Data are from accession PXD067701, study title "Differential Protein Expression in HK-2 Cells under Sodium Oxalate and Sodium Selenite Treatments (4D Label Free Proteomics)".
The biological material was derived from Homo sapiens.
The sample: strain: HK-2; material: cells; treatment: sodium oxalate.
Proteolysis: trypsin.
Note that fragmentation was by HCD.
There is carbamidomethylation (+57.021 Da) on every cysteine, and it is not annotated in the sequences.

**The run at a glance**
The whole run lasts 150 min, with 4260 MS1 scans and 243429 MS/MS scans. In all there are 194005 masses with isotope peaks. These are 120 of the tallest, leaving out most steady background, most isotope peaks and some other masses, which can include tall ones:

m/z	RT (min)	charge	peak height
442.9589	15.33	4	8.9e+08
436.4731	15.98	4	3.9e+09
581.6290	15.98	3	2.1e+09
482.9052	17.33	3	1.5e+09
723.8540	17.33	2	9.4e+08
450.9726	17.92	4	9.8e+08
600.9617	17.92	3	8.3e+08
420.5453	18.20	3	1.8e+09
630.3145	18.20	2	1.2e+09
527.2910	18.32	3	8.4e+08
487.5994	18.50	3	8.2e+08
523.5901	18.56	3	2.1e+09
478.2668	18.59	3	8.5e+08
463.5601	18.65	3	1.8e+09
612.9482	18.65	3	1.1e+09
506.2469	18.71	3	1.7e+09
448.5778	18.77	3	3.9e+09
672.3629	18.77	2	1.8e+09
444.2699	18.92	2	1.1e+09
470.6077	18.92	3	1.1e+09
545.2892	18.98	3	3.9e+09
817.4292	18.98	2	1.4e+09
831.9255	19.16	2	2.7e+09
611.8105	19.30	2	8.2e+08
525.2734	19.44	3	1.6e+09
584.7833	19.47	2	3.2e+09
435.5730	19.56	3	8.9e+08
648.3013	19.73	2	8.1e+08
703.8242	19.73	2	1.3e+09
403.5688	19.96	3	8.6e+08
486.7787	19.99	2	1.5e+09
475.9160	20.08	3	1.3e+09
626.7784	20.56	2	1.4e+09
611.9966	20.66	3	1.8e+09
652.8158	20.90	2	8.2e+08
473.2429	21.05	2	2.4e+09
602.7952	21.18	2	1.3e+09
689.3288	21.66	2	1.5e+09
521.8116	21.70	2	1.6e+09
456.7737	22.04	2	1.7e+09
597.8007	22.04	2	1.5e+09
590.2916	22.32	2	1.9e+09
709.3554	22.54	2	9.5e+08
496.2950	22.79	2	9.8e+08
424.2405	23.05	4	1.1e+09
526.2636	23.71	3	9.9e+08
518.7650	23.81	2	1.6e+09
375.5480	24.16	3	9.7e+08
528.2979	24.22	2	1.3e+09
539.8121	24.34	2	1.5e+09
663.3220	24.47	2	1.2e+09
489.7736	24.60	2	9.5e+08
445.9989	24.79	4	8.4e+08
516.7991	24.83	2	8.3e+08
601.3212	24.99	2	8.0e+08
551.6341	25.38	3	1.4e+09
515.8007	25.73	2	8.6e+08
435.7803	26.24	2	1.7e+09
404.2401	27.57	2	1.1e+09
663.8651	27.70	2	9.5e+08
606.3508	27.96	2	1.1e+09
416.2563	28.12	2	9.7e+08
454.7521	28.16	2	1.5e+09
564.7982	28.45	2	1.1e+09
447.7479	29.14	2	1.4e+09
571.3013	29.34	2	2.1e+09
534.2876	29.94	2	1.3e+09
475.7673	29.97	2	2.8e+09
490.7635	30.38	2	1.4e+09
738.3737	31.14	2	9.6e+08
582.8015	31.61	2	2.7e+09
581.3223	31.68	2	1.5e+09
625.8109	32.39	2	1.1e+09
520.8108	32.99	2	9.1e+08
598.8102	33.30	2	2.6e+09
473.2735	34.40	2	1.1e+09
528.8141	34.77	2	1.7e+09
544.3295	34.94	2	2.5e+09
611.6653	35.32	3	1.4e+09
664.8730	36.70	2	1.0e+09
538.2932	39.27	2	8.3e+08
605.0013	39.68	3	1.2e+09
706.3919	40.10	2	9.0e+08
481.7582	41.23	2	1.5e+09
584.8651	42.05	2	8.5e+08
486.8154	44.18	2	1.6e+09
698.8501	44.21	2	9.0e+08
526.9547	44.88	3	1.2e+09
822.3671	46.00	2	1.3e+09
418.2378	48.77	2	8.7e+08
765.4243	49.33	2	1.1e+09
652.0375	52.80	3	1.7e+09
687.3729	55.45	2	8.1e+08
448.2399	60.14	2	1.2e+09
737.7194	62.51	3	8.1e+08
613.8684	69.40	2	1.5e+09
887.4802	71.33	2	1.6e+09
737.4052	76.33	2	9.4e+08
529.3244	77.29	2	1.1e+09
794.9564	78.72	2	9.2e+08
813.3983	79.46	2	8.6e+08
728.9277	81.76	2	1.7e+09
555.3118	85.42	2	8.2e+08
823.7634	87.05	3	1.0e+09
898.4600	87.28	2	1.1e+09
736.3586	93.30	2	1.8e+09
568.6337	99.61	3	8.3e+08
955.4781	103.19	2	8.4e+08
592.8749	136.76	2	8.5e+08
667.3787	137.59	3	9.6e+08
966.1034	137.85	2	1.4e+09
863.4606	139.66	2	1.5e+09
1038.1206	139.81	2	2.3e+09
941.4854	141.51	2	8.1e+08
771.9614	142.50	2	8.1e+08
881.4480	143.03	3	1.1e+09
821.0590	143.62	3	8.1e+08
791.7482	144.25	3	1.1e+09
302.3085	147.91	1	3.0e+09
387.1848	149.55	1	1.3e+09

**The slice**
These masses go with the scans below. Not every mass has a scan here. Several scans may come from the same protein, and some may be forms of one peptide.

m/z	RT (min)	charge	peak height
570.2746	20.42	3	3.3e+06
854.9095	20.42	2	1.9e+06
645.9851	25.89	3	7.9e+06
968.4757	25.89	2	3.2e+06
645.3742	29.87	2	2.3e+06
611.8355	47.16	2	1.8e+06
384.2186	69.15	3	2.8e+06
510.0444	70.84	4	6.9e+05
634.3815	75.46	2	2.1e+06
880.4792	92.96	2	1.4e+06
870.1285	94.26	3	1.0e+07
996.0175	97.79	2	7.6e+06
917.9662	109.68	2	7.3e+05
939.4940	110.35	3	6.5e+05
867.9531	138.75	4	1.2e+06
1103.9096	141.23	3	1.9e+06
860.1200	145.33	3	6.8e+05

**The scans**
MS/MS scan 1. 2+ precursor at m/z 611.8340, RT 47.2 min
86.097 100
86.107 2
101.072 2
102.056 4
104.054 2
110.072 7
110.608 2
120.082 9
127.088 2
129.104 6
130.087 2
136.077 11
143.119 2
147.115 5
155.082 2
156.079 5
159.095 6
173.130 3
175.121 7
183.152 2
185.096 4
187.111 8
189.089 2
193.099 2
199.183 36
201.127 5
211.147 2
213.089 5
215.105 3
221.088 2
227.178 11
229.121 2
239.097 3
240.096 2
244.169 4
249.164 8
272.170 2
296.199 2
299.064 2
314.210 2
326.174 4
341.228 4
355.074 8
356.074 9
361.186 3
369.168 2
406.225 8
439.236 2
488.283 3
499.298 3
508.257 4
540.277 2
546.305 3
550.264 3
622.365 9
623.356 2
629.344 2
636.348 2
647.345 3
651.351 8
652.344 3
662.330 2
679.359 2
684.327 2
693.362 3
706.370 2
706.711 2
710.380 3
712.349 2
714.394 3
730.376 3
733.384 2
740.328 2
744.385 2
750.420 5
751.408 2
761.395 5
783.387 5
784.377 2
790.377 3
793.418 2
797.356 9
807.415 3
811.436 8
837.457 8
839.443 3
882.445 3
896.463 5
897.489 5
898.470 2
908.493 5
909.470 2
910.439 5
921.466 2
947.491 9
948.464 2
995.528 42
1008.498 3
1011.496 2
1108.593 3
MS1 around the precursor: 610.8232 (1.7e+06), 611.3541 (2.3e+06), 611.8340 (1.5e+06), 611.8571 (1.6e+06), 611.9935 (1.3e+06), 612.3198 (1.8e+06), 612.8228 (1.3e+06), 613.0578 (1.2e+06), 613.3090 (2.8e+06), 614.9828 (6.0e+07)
Fragment assignments: 86.097 = imm. L/I; 101.072 = imm. Q; 120.082 = imm. F; 129.104 = y1-H2O; 130.087 = y1-NH3; 147.115 = y1; 185.096 = a2; 213.089 = b2; 244.169 = y2; 326.174 = b3; 341.228 = y3; 622.365 = y6; 733.384 = y7-NH3; 750.420 = y7; 882.445 = b8; 897.489 = y8
Leading candidate: DPIFQPPSPPK
Match confidence: 0.98

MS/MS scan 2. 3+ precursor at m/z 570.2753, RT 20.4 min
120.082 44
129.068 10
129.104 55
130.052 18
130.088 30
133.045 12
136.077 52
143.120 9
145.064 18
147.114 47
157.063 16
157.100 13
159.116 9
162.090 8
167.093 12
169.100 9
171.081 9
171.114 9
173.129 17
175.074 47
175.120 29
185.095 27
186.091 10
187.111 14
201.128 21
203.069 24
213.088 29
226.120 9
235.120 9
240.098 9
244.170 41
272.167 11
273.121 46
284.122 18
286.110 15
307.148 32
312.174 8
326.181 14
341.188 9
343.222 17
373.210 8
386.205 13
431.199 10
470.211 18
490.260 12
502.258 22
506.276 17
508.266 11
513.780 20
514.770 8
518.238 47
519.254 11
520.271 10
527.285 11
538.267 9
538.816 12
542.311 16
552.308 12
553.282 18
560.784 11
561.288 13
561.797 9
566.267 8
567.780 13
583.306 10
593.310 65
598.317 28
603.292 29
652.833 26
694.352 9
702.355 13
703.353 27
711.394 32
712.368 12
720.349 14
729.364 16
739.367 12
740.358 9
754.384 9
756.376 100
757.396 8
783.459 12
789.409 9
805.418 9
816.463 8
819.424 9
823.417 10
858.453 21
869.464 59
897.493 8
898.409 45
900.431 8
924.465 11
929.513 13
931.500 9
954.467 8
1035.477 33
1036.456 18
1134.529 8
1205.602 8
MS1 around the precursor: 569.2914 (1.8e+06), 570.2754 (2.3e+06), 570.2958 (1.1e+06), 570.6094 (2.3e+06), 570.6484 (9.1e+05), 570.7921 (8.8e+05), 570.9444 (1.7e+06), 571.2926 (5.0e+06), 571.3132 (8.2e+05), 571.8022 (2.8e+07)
Fragment assignments: 129.104 = y1-H2O; 130.088 = y1-NH3; 133.045 = imm. C(cam); 136.077 = imm. Y; 147.114 = y1; 175.074 = a2; 203.069 = b2; 272.167 = internal TVA; 286.110 = b3-H2O; 307.148 = y2; 373.210 = internal TTVA; 470.211 = y3; 518.238 = y8(2+); 566.267 = y4-NH3; 567.780 = y9(2+); 583.306 = y4; 603.292 = y10(2+); 652.833 = y11(2+); 694.352 = y12-H2O(2+); 703.353 = y12(2+); 898.409 = y7; 1035.477 = y8; 1134.529 = y9
Leading candidate: DSTTVAVHGEEIYCK
Match confidence: 0.99

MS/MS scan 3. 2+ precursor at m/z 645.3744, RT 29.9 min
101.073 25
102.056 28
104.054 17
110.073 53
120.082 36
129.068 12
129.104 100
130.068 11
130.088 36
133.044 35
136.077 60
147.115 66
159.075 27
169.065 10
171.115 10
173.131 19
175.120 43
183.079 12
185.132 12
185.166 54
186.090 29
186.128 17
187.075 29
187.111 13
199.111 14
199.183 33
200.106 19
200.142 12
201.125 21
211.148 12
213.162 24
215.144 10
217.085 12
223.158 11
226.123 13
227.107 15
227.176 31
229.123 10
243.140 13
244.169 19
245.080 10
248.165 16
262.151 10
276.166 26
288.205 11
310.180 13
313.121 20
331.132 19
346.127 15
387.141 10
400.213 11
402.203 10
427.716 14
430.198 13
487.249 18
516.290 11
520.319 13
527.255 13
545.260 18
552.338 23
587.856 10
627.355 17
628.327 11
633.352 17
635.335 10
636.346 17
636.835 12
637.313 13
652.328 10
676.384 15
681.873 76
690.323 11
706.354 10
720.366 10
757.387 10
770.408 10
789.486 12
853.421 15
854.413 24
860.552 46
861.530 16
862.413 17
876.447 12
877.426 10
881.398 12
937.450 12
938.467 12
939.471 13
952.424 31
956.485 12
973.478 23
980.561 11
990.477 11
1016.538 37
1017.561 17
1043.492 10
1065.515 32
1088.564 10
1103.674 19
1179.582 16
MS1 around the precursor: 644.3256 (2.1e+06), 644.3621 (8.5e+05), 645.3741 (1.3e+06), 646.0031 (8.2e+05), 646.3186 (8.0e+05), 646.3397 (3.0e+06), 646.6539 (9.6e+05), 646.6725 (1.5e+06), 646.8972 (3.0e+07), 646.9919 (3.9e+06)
Fragment assignments: 129.104 = y1-H2O; 130.088 = y1-NH3; 136.077 = imm. Y; 147.115 = y1; 159.075 = a2; 169.065 = b2-H2O; 187.075 = b2; 310.180 = y2; 313.121 = b4-H2O; 331.132 = b4; 402.203 = a5; 430.198 = b5; 520.319 = y4; 552.338 = y10(2+); 587.856 = y11(2+); 860.552 = y7; 980.561 = b10; 1103.674 = y10
Leading candidate: DASGVALRPLYK
Match confidence: 0.99

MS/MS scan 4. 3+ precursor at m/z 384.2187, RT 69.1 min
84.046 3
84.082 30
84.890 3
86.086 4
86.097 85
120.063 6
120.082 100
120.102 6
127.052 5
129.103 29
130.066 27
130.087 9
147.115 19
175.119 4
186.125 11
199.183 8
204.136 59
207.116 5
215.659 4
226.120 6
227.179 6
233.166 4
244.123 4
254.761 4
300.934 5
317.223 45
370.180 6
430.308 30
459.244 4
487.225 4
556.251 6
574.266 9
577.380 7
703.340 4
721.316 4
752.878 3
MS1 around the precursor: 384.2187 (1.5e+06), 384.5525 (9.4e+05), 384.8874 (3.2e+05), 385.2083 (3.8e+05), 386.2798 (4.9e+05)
Fragment assignments: 84.082 = imm. K-NH3; 86.097 = imm. L/I; 120.082 = imm. F; 129.103 = y1-H2O; 130.087 = y1-NH3; 147.115 = y1; 186.125 = y2-H2O; 199.183 = internal LL-CO; 204.136 = y2; 215.659 = y4(2+); 226.120 = b2-H2O; 227.179 = internal LL; 244.123 = b4(2+); 317.223 = y3; 430.308 = y4; 459.244 = internal KGWS; 556.251 = b5-H2O; 574.266 = b5; 577.380 = y5; 703.340 = b6-H2O
Leading candidate: DKGWSFLLGK
Match confidence: 0.99

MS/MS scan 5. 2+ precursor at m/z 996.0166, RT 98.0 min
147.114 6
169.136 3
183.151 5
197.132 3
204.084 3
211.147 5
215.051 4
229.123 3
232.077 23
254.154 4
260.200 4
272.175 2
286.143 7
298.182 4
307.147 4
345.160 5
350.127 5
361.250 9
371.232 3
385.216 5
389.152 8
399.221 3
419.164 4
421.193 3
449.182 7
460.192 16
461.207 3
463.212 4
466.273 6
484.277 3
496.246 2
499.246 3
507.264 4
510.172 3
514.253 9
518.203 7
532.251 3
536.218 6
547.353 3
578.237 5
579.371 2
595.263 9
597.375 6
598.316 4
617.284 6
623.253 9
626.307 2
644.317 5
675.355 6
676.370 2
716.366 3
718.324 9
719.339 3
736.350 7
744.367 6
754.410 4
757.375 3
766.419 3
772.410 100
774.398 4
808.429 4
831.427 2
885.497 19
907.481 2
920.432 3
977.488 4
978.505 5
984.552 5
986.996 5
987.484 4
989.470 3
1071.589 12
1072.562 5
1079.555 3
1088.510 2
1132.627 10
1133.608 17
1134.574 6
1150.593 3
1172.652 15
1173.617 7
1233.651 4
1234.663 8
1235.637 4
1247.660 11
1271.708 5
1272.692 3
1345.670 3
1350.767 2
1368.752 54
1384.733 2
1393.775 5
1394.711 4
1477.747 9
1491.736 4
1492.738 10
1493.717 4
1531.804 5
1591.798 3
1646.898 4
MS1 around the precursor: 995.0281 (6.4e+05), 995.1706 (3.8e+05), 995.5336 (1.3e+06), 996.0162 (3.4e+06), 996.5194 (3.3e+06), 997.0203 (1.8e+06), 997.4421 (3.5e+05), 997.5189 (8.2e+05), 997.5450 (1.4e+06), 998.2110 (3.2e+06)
Fragment assignments: 147.114 = y1; 169.136 = internal PV-CO; 183.151 = internal LP-CO; 197.132 = internal PV; 204.084 = a2; 211.147 = internal LP; 232.077 = b2; 307.147 = y2; 345.160 = b3; 389.152 = internal CLD; 460.192 = b4; 466.273 = internal PPASL; 484.277 = y9-NH3(2+); 507.264 = y4; 595.263 = a5; 623.253 = b5; 626.307 = internal PPASLC; 675.355 = y6; 676.370 = y13-NH3(2+); 754.410 = y7-H2O; 766.419 = y14(2+); 772.410 = y7; 885.497 = y8; 920.432 = b8; 984.552 = y9; 986.996 = precursor-H2O(2+); 987.484 = precursor-NH3(2+); 1071.589 = y10; 1088.510 = b10-H2O; 1172.652 = y11; 1271.708 = y12; 1350.767 = y13-H2O; 1368.752 = y13; 1531.804 = y14
Leading candidate: ACLDYPVTSVLPPASLCK
Match confidence: 0.99

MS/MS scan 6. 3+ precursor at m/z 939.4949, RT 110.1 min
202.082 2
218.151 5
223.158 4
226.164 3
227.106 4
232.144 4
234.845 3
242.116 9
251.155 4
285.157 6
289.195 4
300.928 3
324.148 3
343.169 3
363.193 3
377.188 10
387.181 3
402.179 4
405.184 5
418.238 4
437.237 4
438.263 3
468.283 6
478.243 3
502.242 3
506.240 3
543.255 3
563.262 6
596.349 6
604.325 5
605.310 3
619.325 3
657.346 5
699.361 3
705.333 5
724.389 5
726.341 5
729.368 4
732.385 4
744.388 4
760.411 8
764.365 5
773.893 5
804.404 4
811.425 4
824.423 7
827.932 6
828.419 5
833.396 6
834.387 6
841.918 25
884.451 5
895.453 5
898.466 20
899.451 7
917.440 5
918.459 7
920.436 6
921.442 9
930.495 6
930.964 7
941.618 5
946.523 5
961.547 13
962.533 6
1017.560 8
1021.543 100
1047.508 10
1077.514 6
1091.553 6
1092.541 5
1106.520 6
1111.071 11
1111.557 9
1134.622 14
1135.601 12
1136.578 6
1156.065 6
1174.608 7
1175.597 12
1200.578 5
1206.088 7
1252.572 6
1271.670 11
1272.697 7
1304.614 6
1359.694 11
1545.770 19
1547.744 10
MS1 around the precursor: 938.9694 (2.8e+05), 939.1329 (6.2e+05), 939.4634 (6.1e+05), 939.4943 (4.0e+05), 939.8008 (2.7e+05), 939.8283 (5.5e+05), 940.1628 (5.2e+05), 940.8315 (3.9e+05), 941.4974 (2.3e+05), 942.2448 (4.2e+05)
Fragment assignments: 232.144 = y2; 343.169 = y3-H2O; 468.283 = b4; 596.349 = b5; 729.368 = y12(2+); 764.365 = b13-H2O(2+); 833.396 = b14-NH3(2+); 841.918 = b14(2+); 895.453 = b8; 898.466 = b15(2+); 1021.543 = y9; 1111.071 = y19(2+); 1134.622 = y10; 1271.670 = y11; 1359.694 = b12; 1545.770 = b13
Leading candidate: KPEIQPSDTSYLWHIPLSYVTEGR
Match confidence: 0.90

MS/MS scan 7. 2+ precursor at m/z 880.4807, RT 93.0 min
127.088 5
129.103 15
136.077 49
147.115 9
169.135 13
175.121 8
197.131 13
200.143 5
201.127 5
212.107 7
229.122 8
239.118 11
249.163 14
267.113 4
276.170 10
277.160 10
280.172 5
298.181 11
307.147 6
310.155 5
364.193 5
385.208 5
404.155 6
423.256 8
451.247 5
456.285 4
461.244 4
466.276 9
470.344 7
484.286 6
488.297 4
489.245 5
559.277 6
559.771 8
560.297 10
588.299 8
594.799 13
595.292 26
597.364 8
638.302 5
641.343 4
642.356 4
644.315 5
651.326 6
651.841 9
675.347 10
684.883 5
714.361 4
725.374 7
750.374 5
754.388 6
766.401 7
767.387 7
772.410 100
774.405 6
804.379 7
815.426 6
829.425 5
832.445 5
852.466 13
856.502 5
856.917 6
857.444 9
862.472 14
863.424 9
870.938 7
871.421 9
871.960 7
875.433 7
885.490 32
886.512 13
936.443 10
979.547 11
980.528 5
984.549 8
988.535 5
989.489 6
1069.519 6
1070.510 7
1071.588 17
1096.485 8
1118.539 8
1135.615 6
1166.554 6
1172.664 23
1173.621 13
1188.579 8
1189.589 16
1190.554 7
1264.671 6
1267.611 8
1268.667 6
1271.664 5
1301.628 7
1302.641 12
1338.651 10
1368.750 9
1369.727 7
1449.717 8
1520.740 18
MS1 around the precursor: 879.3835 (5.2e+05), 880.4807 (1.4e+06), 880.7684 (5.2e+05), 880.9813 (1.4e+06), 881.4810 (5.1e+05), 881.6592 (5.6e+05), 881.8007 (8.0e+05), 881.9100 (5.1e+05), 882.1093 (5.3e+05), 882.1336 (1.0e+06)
Against scan 5, this peptide measures about 231.07 Da lighter. Recurring here: that scan's y2, y6, y7, y8, y9, y10, y13 and y14(2+). Shifted by that mass: that scan's b4 to 229.122 (b2 here).
Fragment assignments: 129.103 = y1-H2O; 136.077 = imm. Y; 147.115 = y1; 201.127 = a2; 229.122 = b2; 307.147 = y2; 364.193 = a3; 385.208 = internal PVTS; 461.244 = internal YPVT; 489.245 = y4-H2O; 560.297 = y5-H2O; 588.299 = b5; 597.364 = internal PVTSVL; 675.347 = y6; 684.883 = y13(2+); 754.388 = y7-H2O; 766.401 = y14(2+); 772.410 = y7; 815.426 = y15-NH3(2+); 857.444 = b8-H2O; 871.960 = precursor-NH3(2+); 885.490 = y8; 984.549 = y9; 988.535 = b9; 1071.588 = y10; 1368.750 = y13
Leading candidate: LDYPVTSVLPPASLCK
Match confidence: 0.99

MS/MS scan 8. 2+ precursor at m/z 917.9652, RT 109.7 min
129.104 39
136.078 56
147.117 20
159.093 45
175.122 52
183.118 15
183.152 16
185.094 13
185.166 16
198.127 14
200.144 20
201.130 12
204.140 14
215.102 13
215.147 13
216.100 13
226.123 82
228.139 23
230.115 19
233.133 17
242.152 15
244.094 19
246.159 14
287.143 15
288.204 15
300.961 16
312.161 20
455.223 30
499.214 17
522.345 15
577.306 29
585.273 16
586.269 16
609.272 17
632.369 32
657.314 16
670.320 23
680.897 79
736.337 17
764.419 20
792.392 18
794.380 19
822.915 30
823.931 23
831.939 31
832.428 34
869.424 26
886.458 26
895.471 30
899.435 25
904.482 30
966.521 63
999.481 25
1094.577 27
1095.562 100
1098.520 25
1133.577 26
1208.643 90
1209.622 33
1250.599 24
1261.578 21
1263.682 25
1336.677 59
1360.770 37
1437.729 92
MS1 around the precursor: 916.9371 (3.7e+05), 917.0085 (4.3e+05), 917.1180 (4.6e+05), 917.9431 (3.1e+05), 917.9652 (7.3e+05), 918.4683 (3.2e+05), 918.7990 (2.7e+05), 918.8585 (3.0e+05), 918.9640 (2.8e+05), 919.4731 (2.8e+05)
Fragment assignments: 136.078 = imm. Y; 175.122 = y1; 246.159 = y2; 499.214 = b5; 609.272 = b6-H2O; 764.419 = y6; 822.915 = y14-H2O(2+); 831.939 = y14(2+); 895.471 = y7; 966.521 = y8; 1095.562 = y9; 1208.643 = y10; 1336.677 = y11; 1437.729 = y12
Leading candidate: GDPQTQLEAMELYLAR
Match confidence: 0.99

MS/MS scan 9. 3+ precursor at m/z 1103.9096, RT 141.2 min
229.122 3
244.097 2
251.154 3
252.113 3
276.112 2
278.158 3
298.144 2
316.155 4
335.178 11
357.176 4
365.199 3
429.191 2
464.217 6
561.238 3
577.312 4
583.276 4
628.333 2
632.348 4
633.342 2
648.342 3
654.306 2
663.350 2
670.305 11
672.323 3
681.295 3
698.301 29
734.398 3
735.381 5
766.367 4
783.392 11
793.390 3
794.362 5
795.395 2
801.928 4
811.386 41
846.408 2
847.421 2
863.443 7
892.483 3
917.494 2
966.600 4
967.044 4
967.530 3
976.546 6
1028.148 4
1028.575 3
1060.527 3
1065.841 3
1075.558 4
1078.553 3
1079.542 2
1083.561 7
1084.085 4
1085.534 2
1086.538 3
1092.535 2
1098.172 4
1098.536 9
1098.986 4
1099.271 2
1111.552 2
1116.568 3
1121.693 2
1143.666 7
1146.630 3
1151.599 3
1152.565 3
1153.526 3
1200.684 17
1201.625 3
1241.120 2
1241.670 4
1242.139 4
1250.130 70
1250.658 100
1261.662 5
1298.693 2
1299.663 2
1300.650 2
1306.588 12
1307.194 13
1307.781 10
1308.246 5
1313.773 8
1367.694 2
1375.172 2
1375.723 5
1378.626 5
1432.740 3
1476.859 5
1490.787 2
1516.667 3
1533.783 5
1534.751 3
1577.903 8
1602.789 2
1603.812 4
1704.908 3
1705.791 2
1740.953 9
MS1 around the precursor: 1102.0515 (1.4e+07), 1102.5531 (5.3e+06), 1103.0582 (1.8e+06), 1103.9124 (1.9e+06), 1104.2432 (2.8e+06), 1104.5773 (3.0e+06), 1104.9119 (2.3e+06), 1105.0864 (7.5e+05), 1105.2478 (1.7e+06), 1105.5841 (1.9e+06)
Fragment assignments: 229.122 = b2; 278.158 = y2; 298.144 = b3-H2O; 316.155 = b3; 335.178 = y3; 365.199 = internal NHL; 429.191 = b4-H2O; 464.217 = y4; 561.238 = b5; 577.312 = y5; 648.342 = y6; 670.305 = a6; 681.295 = y12-NH3(2+); 698.301 = b6; 735.381 = y7; 783.392 = a7; 793.390 = b7-H2O; 794.362 = b7-NH3; 811.386 = b7; 846.408 = y8-NH3; 863.443 = y8; 1060.527 = b10-H2O; 1078.553 = b10; 1116.568 = y20(2+); 1201.625 = y22(2+); 1241.670 = y23-NH3(2+); 1250.130 = y23(2+); 1378.626 = y12; 1516.667 = y13-H2O
Leading candidate: DISMNHLPGLLTSLLGLRPECEQSALEGMK
Match confidence: 0.90

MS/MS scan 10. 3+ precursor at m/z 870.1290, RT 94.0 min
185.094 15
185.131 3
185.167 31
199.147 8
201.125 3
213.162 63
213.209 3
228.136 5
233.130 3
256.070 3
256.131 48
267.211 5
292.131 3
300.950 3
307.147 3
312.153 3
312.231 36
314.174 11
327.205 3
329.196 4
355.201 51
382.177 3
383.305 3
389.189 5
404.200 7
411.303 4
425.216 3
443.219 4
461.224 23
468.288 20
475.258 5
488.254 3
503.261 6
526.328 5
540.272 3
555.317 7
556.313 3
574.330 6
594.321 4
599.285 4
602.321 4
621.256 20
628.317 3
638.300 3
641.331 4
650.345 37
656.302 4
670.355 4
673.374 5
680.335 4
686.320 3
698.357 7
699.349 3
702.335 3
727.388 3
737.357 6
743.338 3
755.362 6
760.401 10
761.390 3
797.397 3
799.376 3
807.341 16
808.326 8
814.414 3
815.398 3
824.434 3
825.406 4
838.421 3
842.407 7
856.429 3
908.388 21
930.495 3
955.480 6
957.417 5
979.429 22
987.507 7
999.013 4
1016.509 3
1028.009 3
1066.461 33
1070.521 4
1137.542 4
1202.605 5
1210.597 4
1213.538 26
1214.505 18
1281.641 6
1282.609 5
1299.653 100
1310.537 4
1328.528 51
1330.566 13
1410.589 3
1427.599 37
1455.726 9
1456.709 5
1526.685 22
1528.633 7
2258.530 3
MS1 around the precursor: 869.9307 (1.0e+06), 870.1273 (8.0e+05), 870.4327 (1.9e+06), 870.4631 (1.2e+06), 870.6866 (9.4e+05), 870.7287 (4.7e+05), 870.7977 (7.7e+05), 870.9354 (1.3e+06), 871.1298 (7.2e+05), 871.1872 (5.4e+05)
Fragment assignments: 185.094 = b2; 228.136 = a3; 256.131 = b3; 327.205 = a4; 329.196 = y3; 355.201 = b4; 468.288 = b5; 503.261 = y5; 555.317 = b6; 594.321 = b7-H2O; 602.321 = y6; 641.331 = y15-H2O(2+); 650.345 = y15(2+); 673.374 = y7; 760.401 = y8; 930.495 = y10; 987.507 = y11; 999.013 = y24(2+); 1202.605 = y14; 1210.597 = b15; 1281.641 = y15-H2O; 1299.653 = y15; 1455.726 = y17
Leading candidate: (ac)-AAAVLSGPSAGSAAGVPGGTGGLSAVSSGPR
Match confidence: 0.99
Probable second peptide in the scan: LVVVDFSATWCGPCK (2+), giving 213.162 = b2; 307.147 = y2; 312.231 = b3; 404.200 = y3; 411.303 = b4; 461.224 = y4; 526.328 = b5; 621.256 = y5; 908.388 = y7; 1526.685 = y13

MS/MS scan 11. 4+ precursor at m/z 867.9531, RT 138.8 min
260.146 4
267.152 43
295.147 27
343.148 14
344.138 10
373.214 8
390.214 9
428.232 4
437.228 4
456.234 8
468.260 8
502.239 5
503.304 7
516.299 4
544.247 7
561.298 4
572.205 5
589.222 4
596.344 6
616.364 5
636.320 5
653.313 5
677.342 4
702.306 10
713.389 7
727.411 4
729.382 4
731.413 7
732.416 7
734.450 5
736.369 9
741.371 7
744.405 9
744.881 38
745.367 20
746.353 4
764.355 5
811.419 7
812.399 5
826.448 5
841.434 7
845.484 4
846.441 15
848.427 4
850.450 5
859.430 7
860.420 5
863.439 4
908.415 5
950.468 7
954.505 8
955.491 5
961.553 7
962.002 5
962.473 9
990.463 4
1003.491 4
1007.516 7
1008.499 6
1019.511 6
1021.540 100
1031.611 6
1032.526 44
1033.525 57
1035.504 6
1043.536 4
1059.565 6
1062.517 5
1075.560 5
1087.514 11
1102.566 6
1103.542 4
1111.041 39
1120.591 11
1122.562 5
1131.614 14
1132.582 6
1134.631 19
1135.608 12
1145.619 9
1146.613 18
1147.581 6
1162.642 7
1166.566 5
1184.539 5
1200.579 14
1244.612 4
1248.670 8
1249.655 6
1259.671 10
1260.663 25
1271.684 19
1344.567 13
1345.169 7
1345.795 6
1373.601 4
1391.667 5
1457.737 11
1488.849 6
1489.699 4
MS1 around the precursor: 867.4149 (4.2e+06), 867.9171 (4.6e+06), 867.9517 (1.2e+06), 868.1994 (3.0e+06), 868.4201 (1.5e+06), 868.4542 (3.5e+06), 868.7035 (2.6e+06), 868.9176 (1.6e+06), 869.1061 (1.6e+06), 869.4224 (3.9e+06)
Against scan 6, this peptide measures about 652.32 Da heavier. Shared peaks include scan 6's y9, y10, y11 and y12(2+). Moved by the same mass: scan 6's b4 to 1120.591 (b9 here).
Fragment assignments: 267.152 = a2; 295.147 = b2; 390.214 = b3-H2O; 437.228 = internal LWH; 561.298 = y5; 653.313 = b5; 729.382 = y12(2+); 859.430 = b15-H2O(2+); 863.439 = precursor-H2O(4+); 990.463 = b8-NH3; 1007.516 = b8; 1021.540 = y9; 1062.517 = y18(2+); 1102.566 = b9-H2O; 1103.542 = b9-NH3; 1111.041 = y19(2+); 1120.591 = b9; 1134.631 = y10; 1166.566 = y20-NH3(2+); 1271.684 = y11; 1457.737 = y12
Leading candidate: FFLNMKPEIQPSDTSYLWHIPLSYVTEGR
Match confidence: 0.90

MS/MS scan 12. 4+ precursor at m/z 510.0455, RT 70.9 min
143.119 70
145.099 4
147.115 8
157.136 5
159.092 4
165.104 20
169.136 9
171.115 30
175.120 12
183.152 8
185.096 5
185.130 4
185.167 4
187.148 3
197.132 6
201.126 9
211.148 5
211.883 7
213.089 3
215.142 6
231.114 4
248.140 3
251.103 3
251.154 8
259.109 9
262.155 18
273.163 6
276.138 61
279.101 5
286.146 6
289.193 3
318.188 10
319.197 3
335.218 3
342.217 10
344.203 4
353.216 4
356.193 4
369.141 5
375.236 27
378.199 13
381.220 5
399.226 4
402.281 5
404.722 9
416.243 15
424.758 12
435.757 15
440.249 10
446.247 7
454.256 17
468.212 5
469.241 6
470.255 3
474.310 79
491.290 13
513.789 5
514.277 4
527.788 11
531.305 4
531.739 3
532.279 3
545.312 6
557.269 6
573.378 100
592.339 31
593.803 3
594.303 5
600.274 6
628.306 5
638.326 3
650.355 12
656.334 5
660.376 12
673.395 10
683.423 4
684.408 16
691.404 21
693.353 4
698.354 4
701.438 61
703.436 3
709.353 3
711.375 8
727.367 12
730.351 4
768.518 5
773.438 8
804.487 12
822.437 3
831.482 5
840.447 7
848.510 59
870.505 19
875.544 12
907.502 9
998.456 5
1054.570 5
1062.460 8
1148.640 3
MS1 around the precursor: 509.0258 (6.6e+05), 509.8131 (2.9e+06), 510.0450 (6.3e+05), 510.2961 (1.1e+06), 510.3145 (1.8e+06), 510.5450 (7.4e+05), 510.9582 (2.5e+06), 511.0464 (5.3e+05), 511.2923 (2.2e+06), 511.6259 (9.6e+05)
Fragment assignments: 145.099 = y3(2+); 147.115 = y1; 201.126 = y2-NH3; 251.154 = b2; 289.193 = y3; 356.193 = b6(2+); 402.281 = y4; 404.722 = b7(2+); 435.757 = y8(2+); 454.256 = b8(2+); 527.788 = b9(2+); 594.303 = b5-H2O; 711.375 = b6; 870.505 = y8; 907.502 = b8; 1054.570 = b9
Leading candidate: IHHHSVPVFIPLEEIAAK
Match confidence: 0.90
Competing matches: LGYSVTAAKQGIFQVVISR (0.05)
More than one sequence is compatible with the scan.
Probable second peptide in the scan: AVDPSSVALVTLGSSK (3+), giving 171.115 = b2; 286.146 = b3; 491.290 = y5; 557.269 = b6; 592.339 = y6; 656.334 = b7; 691.404 = y7

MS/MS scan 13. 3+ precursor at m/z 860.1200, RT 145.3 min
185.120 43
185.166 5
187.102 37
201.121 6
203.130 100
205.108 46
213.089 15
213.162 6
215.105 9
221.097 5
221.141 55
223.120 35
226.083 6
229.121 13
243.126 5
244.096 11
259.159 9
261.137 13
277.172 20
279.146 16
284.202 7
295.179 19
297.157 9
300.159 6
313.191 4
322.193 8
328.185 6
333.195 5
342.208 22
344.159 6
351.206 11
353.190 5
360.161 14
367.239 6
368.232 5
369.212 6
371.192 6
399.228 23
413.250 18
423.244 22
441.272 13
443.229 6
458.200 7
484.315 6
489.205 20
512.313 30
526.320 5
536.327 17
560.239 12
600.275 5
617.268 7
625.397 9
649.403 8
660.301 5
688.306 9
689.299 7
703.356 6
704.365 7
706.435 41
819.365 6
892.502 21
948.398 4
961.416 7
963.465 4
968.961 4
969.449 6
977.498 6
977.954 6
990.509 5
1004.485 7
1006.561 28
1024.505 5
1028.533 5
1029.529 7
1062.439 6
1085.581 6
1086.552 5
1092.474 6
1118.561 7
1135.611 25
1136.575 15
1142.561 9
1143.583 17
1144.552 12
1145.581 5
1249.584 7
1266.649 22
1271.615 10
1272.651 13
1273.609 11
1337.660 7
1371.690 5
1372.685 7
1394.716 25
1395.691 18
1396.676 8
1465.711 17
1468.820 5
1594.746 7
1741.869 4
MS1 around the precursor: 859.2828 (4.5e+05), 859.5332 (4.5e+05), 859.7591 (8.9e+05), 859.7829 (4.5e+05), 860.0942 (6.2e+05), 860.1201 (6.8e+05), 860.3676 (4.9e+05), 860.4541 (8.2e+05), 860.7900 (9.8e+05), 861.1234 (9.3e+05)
Fragment assignments: 201.121 = a2; 229.121 = b2; 284.202 = internal LVA; 322.193 = y2; 342.208 = b3; 360.161 = internal PDF; 399.228 = internal DLVA; 423.244 = y3; 441.272 = b4; 489.205 = internal PDFE; 512.313 = b5; 536.327 = y4; 560.239 = internal PDFEA; 617.268 = internal PDFEAG; 625.397 = b6; 649.403 = y5; 706.435 = y6; 892.502 = y7; 968.961 = y17-NH3(2+); 1006.561 = y8; 1118.561 = y9-NH3; 1135.611 = y9; 1249.584 = y10-NH3; 1266.649 = y10; 1337.660 = y11; 1394.716 = y12; 1465.711 = y13; 1594.746 = y14; 1741.869 = y15
Leading candidate: LDLVAIPDFEAGAMENWGLLTFR
Match confidence: 0.99

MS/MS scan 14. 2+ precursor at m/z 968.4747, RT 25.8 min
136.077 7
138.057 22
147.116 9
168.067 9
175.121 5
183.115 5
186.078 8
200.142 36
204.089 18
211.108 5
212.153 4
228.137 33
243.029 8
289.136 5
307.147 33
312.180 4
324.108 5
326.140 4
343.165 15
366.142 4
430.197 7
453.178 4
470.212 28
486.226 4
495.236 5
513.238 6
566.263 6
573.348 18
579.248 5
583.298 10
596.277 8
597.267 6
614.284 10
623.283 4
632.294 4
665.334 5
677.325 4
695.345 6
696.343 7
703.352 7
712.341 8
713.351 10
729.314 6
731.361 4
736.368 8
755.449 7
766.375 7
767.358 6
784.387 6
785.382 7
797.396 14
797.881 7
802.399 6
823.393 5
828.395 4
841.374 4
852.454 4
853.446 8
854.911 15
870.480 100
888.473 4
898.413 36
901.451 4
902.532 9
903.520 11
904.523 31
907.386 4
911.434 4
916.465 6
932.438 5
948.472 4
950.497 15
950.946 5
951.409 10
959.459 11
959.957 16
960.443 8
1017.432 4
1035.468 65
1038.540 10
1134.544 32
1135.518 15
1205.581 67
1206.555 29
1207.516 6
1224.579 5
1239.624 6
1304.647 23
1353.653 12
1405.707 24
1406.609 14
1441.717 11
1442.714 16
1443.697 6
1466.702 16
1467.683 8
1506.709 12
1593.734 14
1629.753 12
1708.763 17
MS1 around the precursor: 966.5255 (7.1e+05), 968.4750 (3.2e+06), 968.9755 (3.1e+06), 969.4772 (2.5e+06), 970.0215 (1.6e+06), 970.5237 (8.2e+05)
Against scan 2, the neutral mass is about 227.13 Da heavier. Shared peaks include scan 2's y1, y2, y3, y4, y7, y8, y9 and y12(2+). Moved by the same mass: scan 2's b2 to 430.197 (b4 here).
Fragment assignments: 136.077 = imm. Y; 147.116 = y1; 200.142 = a2; 211.108 = b2-NH3; 228.137 = b2; 289.136 = y2-H2O; 307.147 = y2; 326.140 = b3-NH3; 343.165 = b3; 430.197 = b4; 453.178 = y3-NH3; 470.212 = y3; 513.238 = b5-H2O; 566.263 = y4-NH3; 583.298 = y4; 614.284 = b6-H2O; 632.294 = b6; 677.325 = b13(2+); 703.352 = y12(2+); 712.341 = y5; 713.351 = b7-H2O; 731.361 = b7; 784.387 = b8-H2O; 785.382 = b8-NH3; 797.396 = y14(2+); 802.399 = b8; 841.374 = y6; 854.911 = y15(2+); 898.413 = y7; 901.451 = b9; 911.434 = y16(2+); 959.459 = precursor-H2O(2+); 959.957 = precursor-NH3(2+); 1017.432 = y8-H2O; 1035.468 = y8; 1038.540 = b10; 1134.544 = y9; 1205.581 = y10; 1206.555 = b12-H2O; 1224.579 = b12; 1304.647 = y11; 1353.653 = b13; 1405.707 = y12; 1466.702 = b14; 1506.709 = y13; 1593.734 = y14; 1629.753 = b15; 1708.763 = y15
Leading candidate: NLDSTTVAVHGEEIYCK
Match confidence: 0.99

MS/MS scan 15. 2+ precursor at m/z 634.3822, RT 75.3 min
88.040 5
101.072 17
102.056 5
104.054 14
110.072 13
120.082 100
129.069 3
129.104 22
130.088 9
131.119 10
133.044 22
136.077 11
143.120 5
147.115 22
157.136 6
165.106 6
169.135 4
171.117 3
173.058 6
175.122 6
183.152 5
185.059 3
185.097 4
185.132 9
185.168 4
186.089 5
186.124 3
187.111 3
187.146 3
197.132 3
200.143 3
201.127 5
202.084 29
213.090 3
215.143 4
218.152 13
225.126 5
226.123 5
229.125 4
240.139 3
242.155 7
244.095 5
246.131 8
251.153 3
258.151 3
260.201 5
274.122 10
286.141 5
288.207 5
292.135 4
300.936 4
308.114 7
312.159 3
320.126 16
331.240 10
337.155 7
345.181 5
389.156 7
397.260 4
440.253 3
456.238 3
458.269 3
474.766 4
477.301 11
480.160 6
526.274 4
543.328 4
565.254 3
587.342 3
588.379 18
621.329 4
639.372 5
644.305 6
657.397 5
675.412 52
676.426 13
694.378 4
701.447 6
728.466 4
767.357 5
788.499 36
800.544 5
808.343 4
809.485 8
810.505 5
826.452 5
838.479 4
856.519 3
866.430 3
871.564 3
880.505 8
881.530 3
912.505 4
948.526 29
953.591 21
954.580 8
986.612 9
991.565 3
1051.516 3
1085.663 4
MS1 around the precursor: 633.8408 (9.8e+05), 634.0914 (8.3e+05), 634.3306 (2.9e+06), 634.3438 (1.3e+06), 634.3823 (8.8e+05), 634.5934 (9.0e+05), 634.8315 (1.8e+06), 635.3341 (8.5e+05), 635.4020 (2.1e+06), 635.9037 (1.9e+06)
Fragment assignments: 101.072 = imm. Q; 129.104 = y1-H2O; 130.088 = y1-NH3; 147.115 = y1; 185.059 = b2-NH3; 202.084 = b2; 260.201 = y2; 477.301 = y8(2+); 728.466 = y6; 856.519 = y7; 953.591 = y8
Leading candidate: SNLPQLQNLIK
Match confidence: 0.70
Competing matches: another sequence or form (0.30)

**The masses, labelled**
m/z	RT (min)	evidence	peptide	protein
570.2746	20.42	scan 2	DSTTVAVHGEEIYCK	CSRP1
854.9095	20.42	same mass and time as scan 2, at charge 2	DSTTVAVHGEEIYCK	CSRP1
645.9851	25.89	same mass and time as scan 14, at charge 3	NLDSTTVAVHGEEIYCK	CSRP1
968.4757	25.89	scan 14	NLDSTTVAVHGEEIYCK	CSRP1
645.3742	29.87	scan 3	DASGVALRPLYK	LLGL1
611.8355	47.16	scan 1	DPIFQPPSPPK	FPGS
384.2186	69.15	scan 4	DKGWSFLLGK	LNPEP
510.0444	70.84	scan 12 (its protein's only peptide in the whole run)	IHHHSVPVFIPLEEIAAK	CENPO (rests on one peptide)
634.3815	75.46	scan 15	SNLPQLQNLIK (uncertain)	SDAD1, if the peptide is right
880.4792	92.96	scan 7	LDYPVTSVLPPASLCK	PTTG1IP
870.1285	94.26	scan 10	(ac)-AAAVLSGPSAGSAAGVPGGTGGLSAVSSGPR	PELP1
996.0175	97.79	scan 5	ACLDYPVTSVLPPASLCK	PTTG1IP
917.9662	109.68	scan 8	GDPQTQLEAMELYLAR	FPGS
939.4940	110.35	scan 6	KPEIQPSDTSYLWHIPLSYVTEGR	LNPEP
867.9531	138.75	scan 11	FFLNMKPEIQPSDTSYLWHIPLSYVTEGR	LNPEP
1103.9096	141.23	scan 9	DISMNHLPGLLTSLLGLRPECEQSALEGMK	PELP1
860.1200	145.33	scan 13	LDLVAIPDFEAGAMENWGLLTFR	LNPEP

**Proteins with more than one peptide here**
- Scans 1 and 8: 2 peptides of Folylpolyglutamate synthase, mitochondrial (FPGS, Q05932). These scans cover residues 70-85 and 532-542 of its 587 residues.
- Scans 2 and 14: 2 peptides of Cysteine and glycine-rich protein 1 (CSRP1, P21291). These scans cover residues 43-59 of its 193 residues.
- Scans 4, 6, 11 and 13: 4 peptides of Leucyl-cystinyl aminopeptidase (LNPEP, Q9UIQ6). These scans cover residues 417-439, 635-663 and 871-880 of its 1025 residues.
- Scans 5 and 7: 2 peptides of Pituitary tumor-transforming gene 1 protein-interacting protein (PTTG1IP, P53801). These scans cover residues 65-82 of its 180 residues.
- Scans 9 and 10: 2 peptides of Proline-, glutamic acid- and leucine-rich protein 1 (PELP1, Q8IZL8). These scans cover residues 2-32 and 171-200 of its 1130 residues.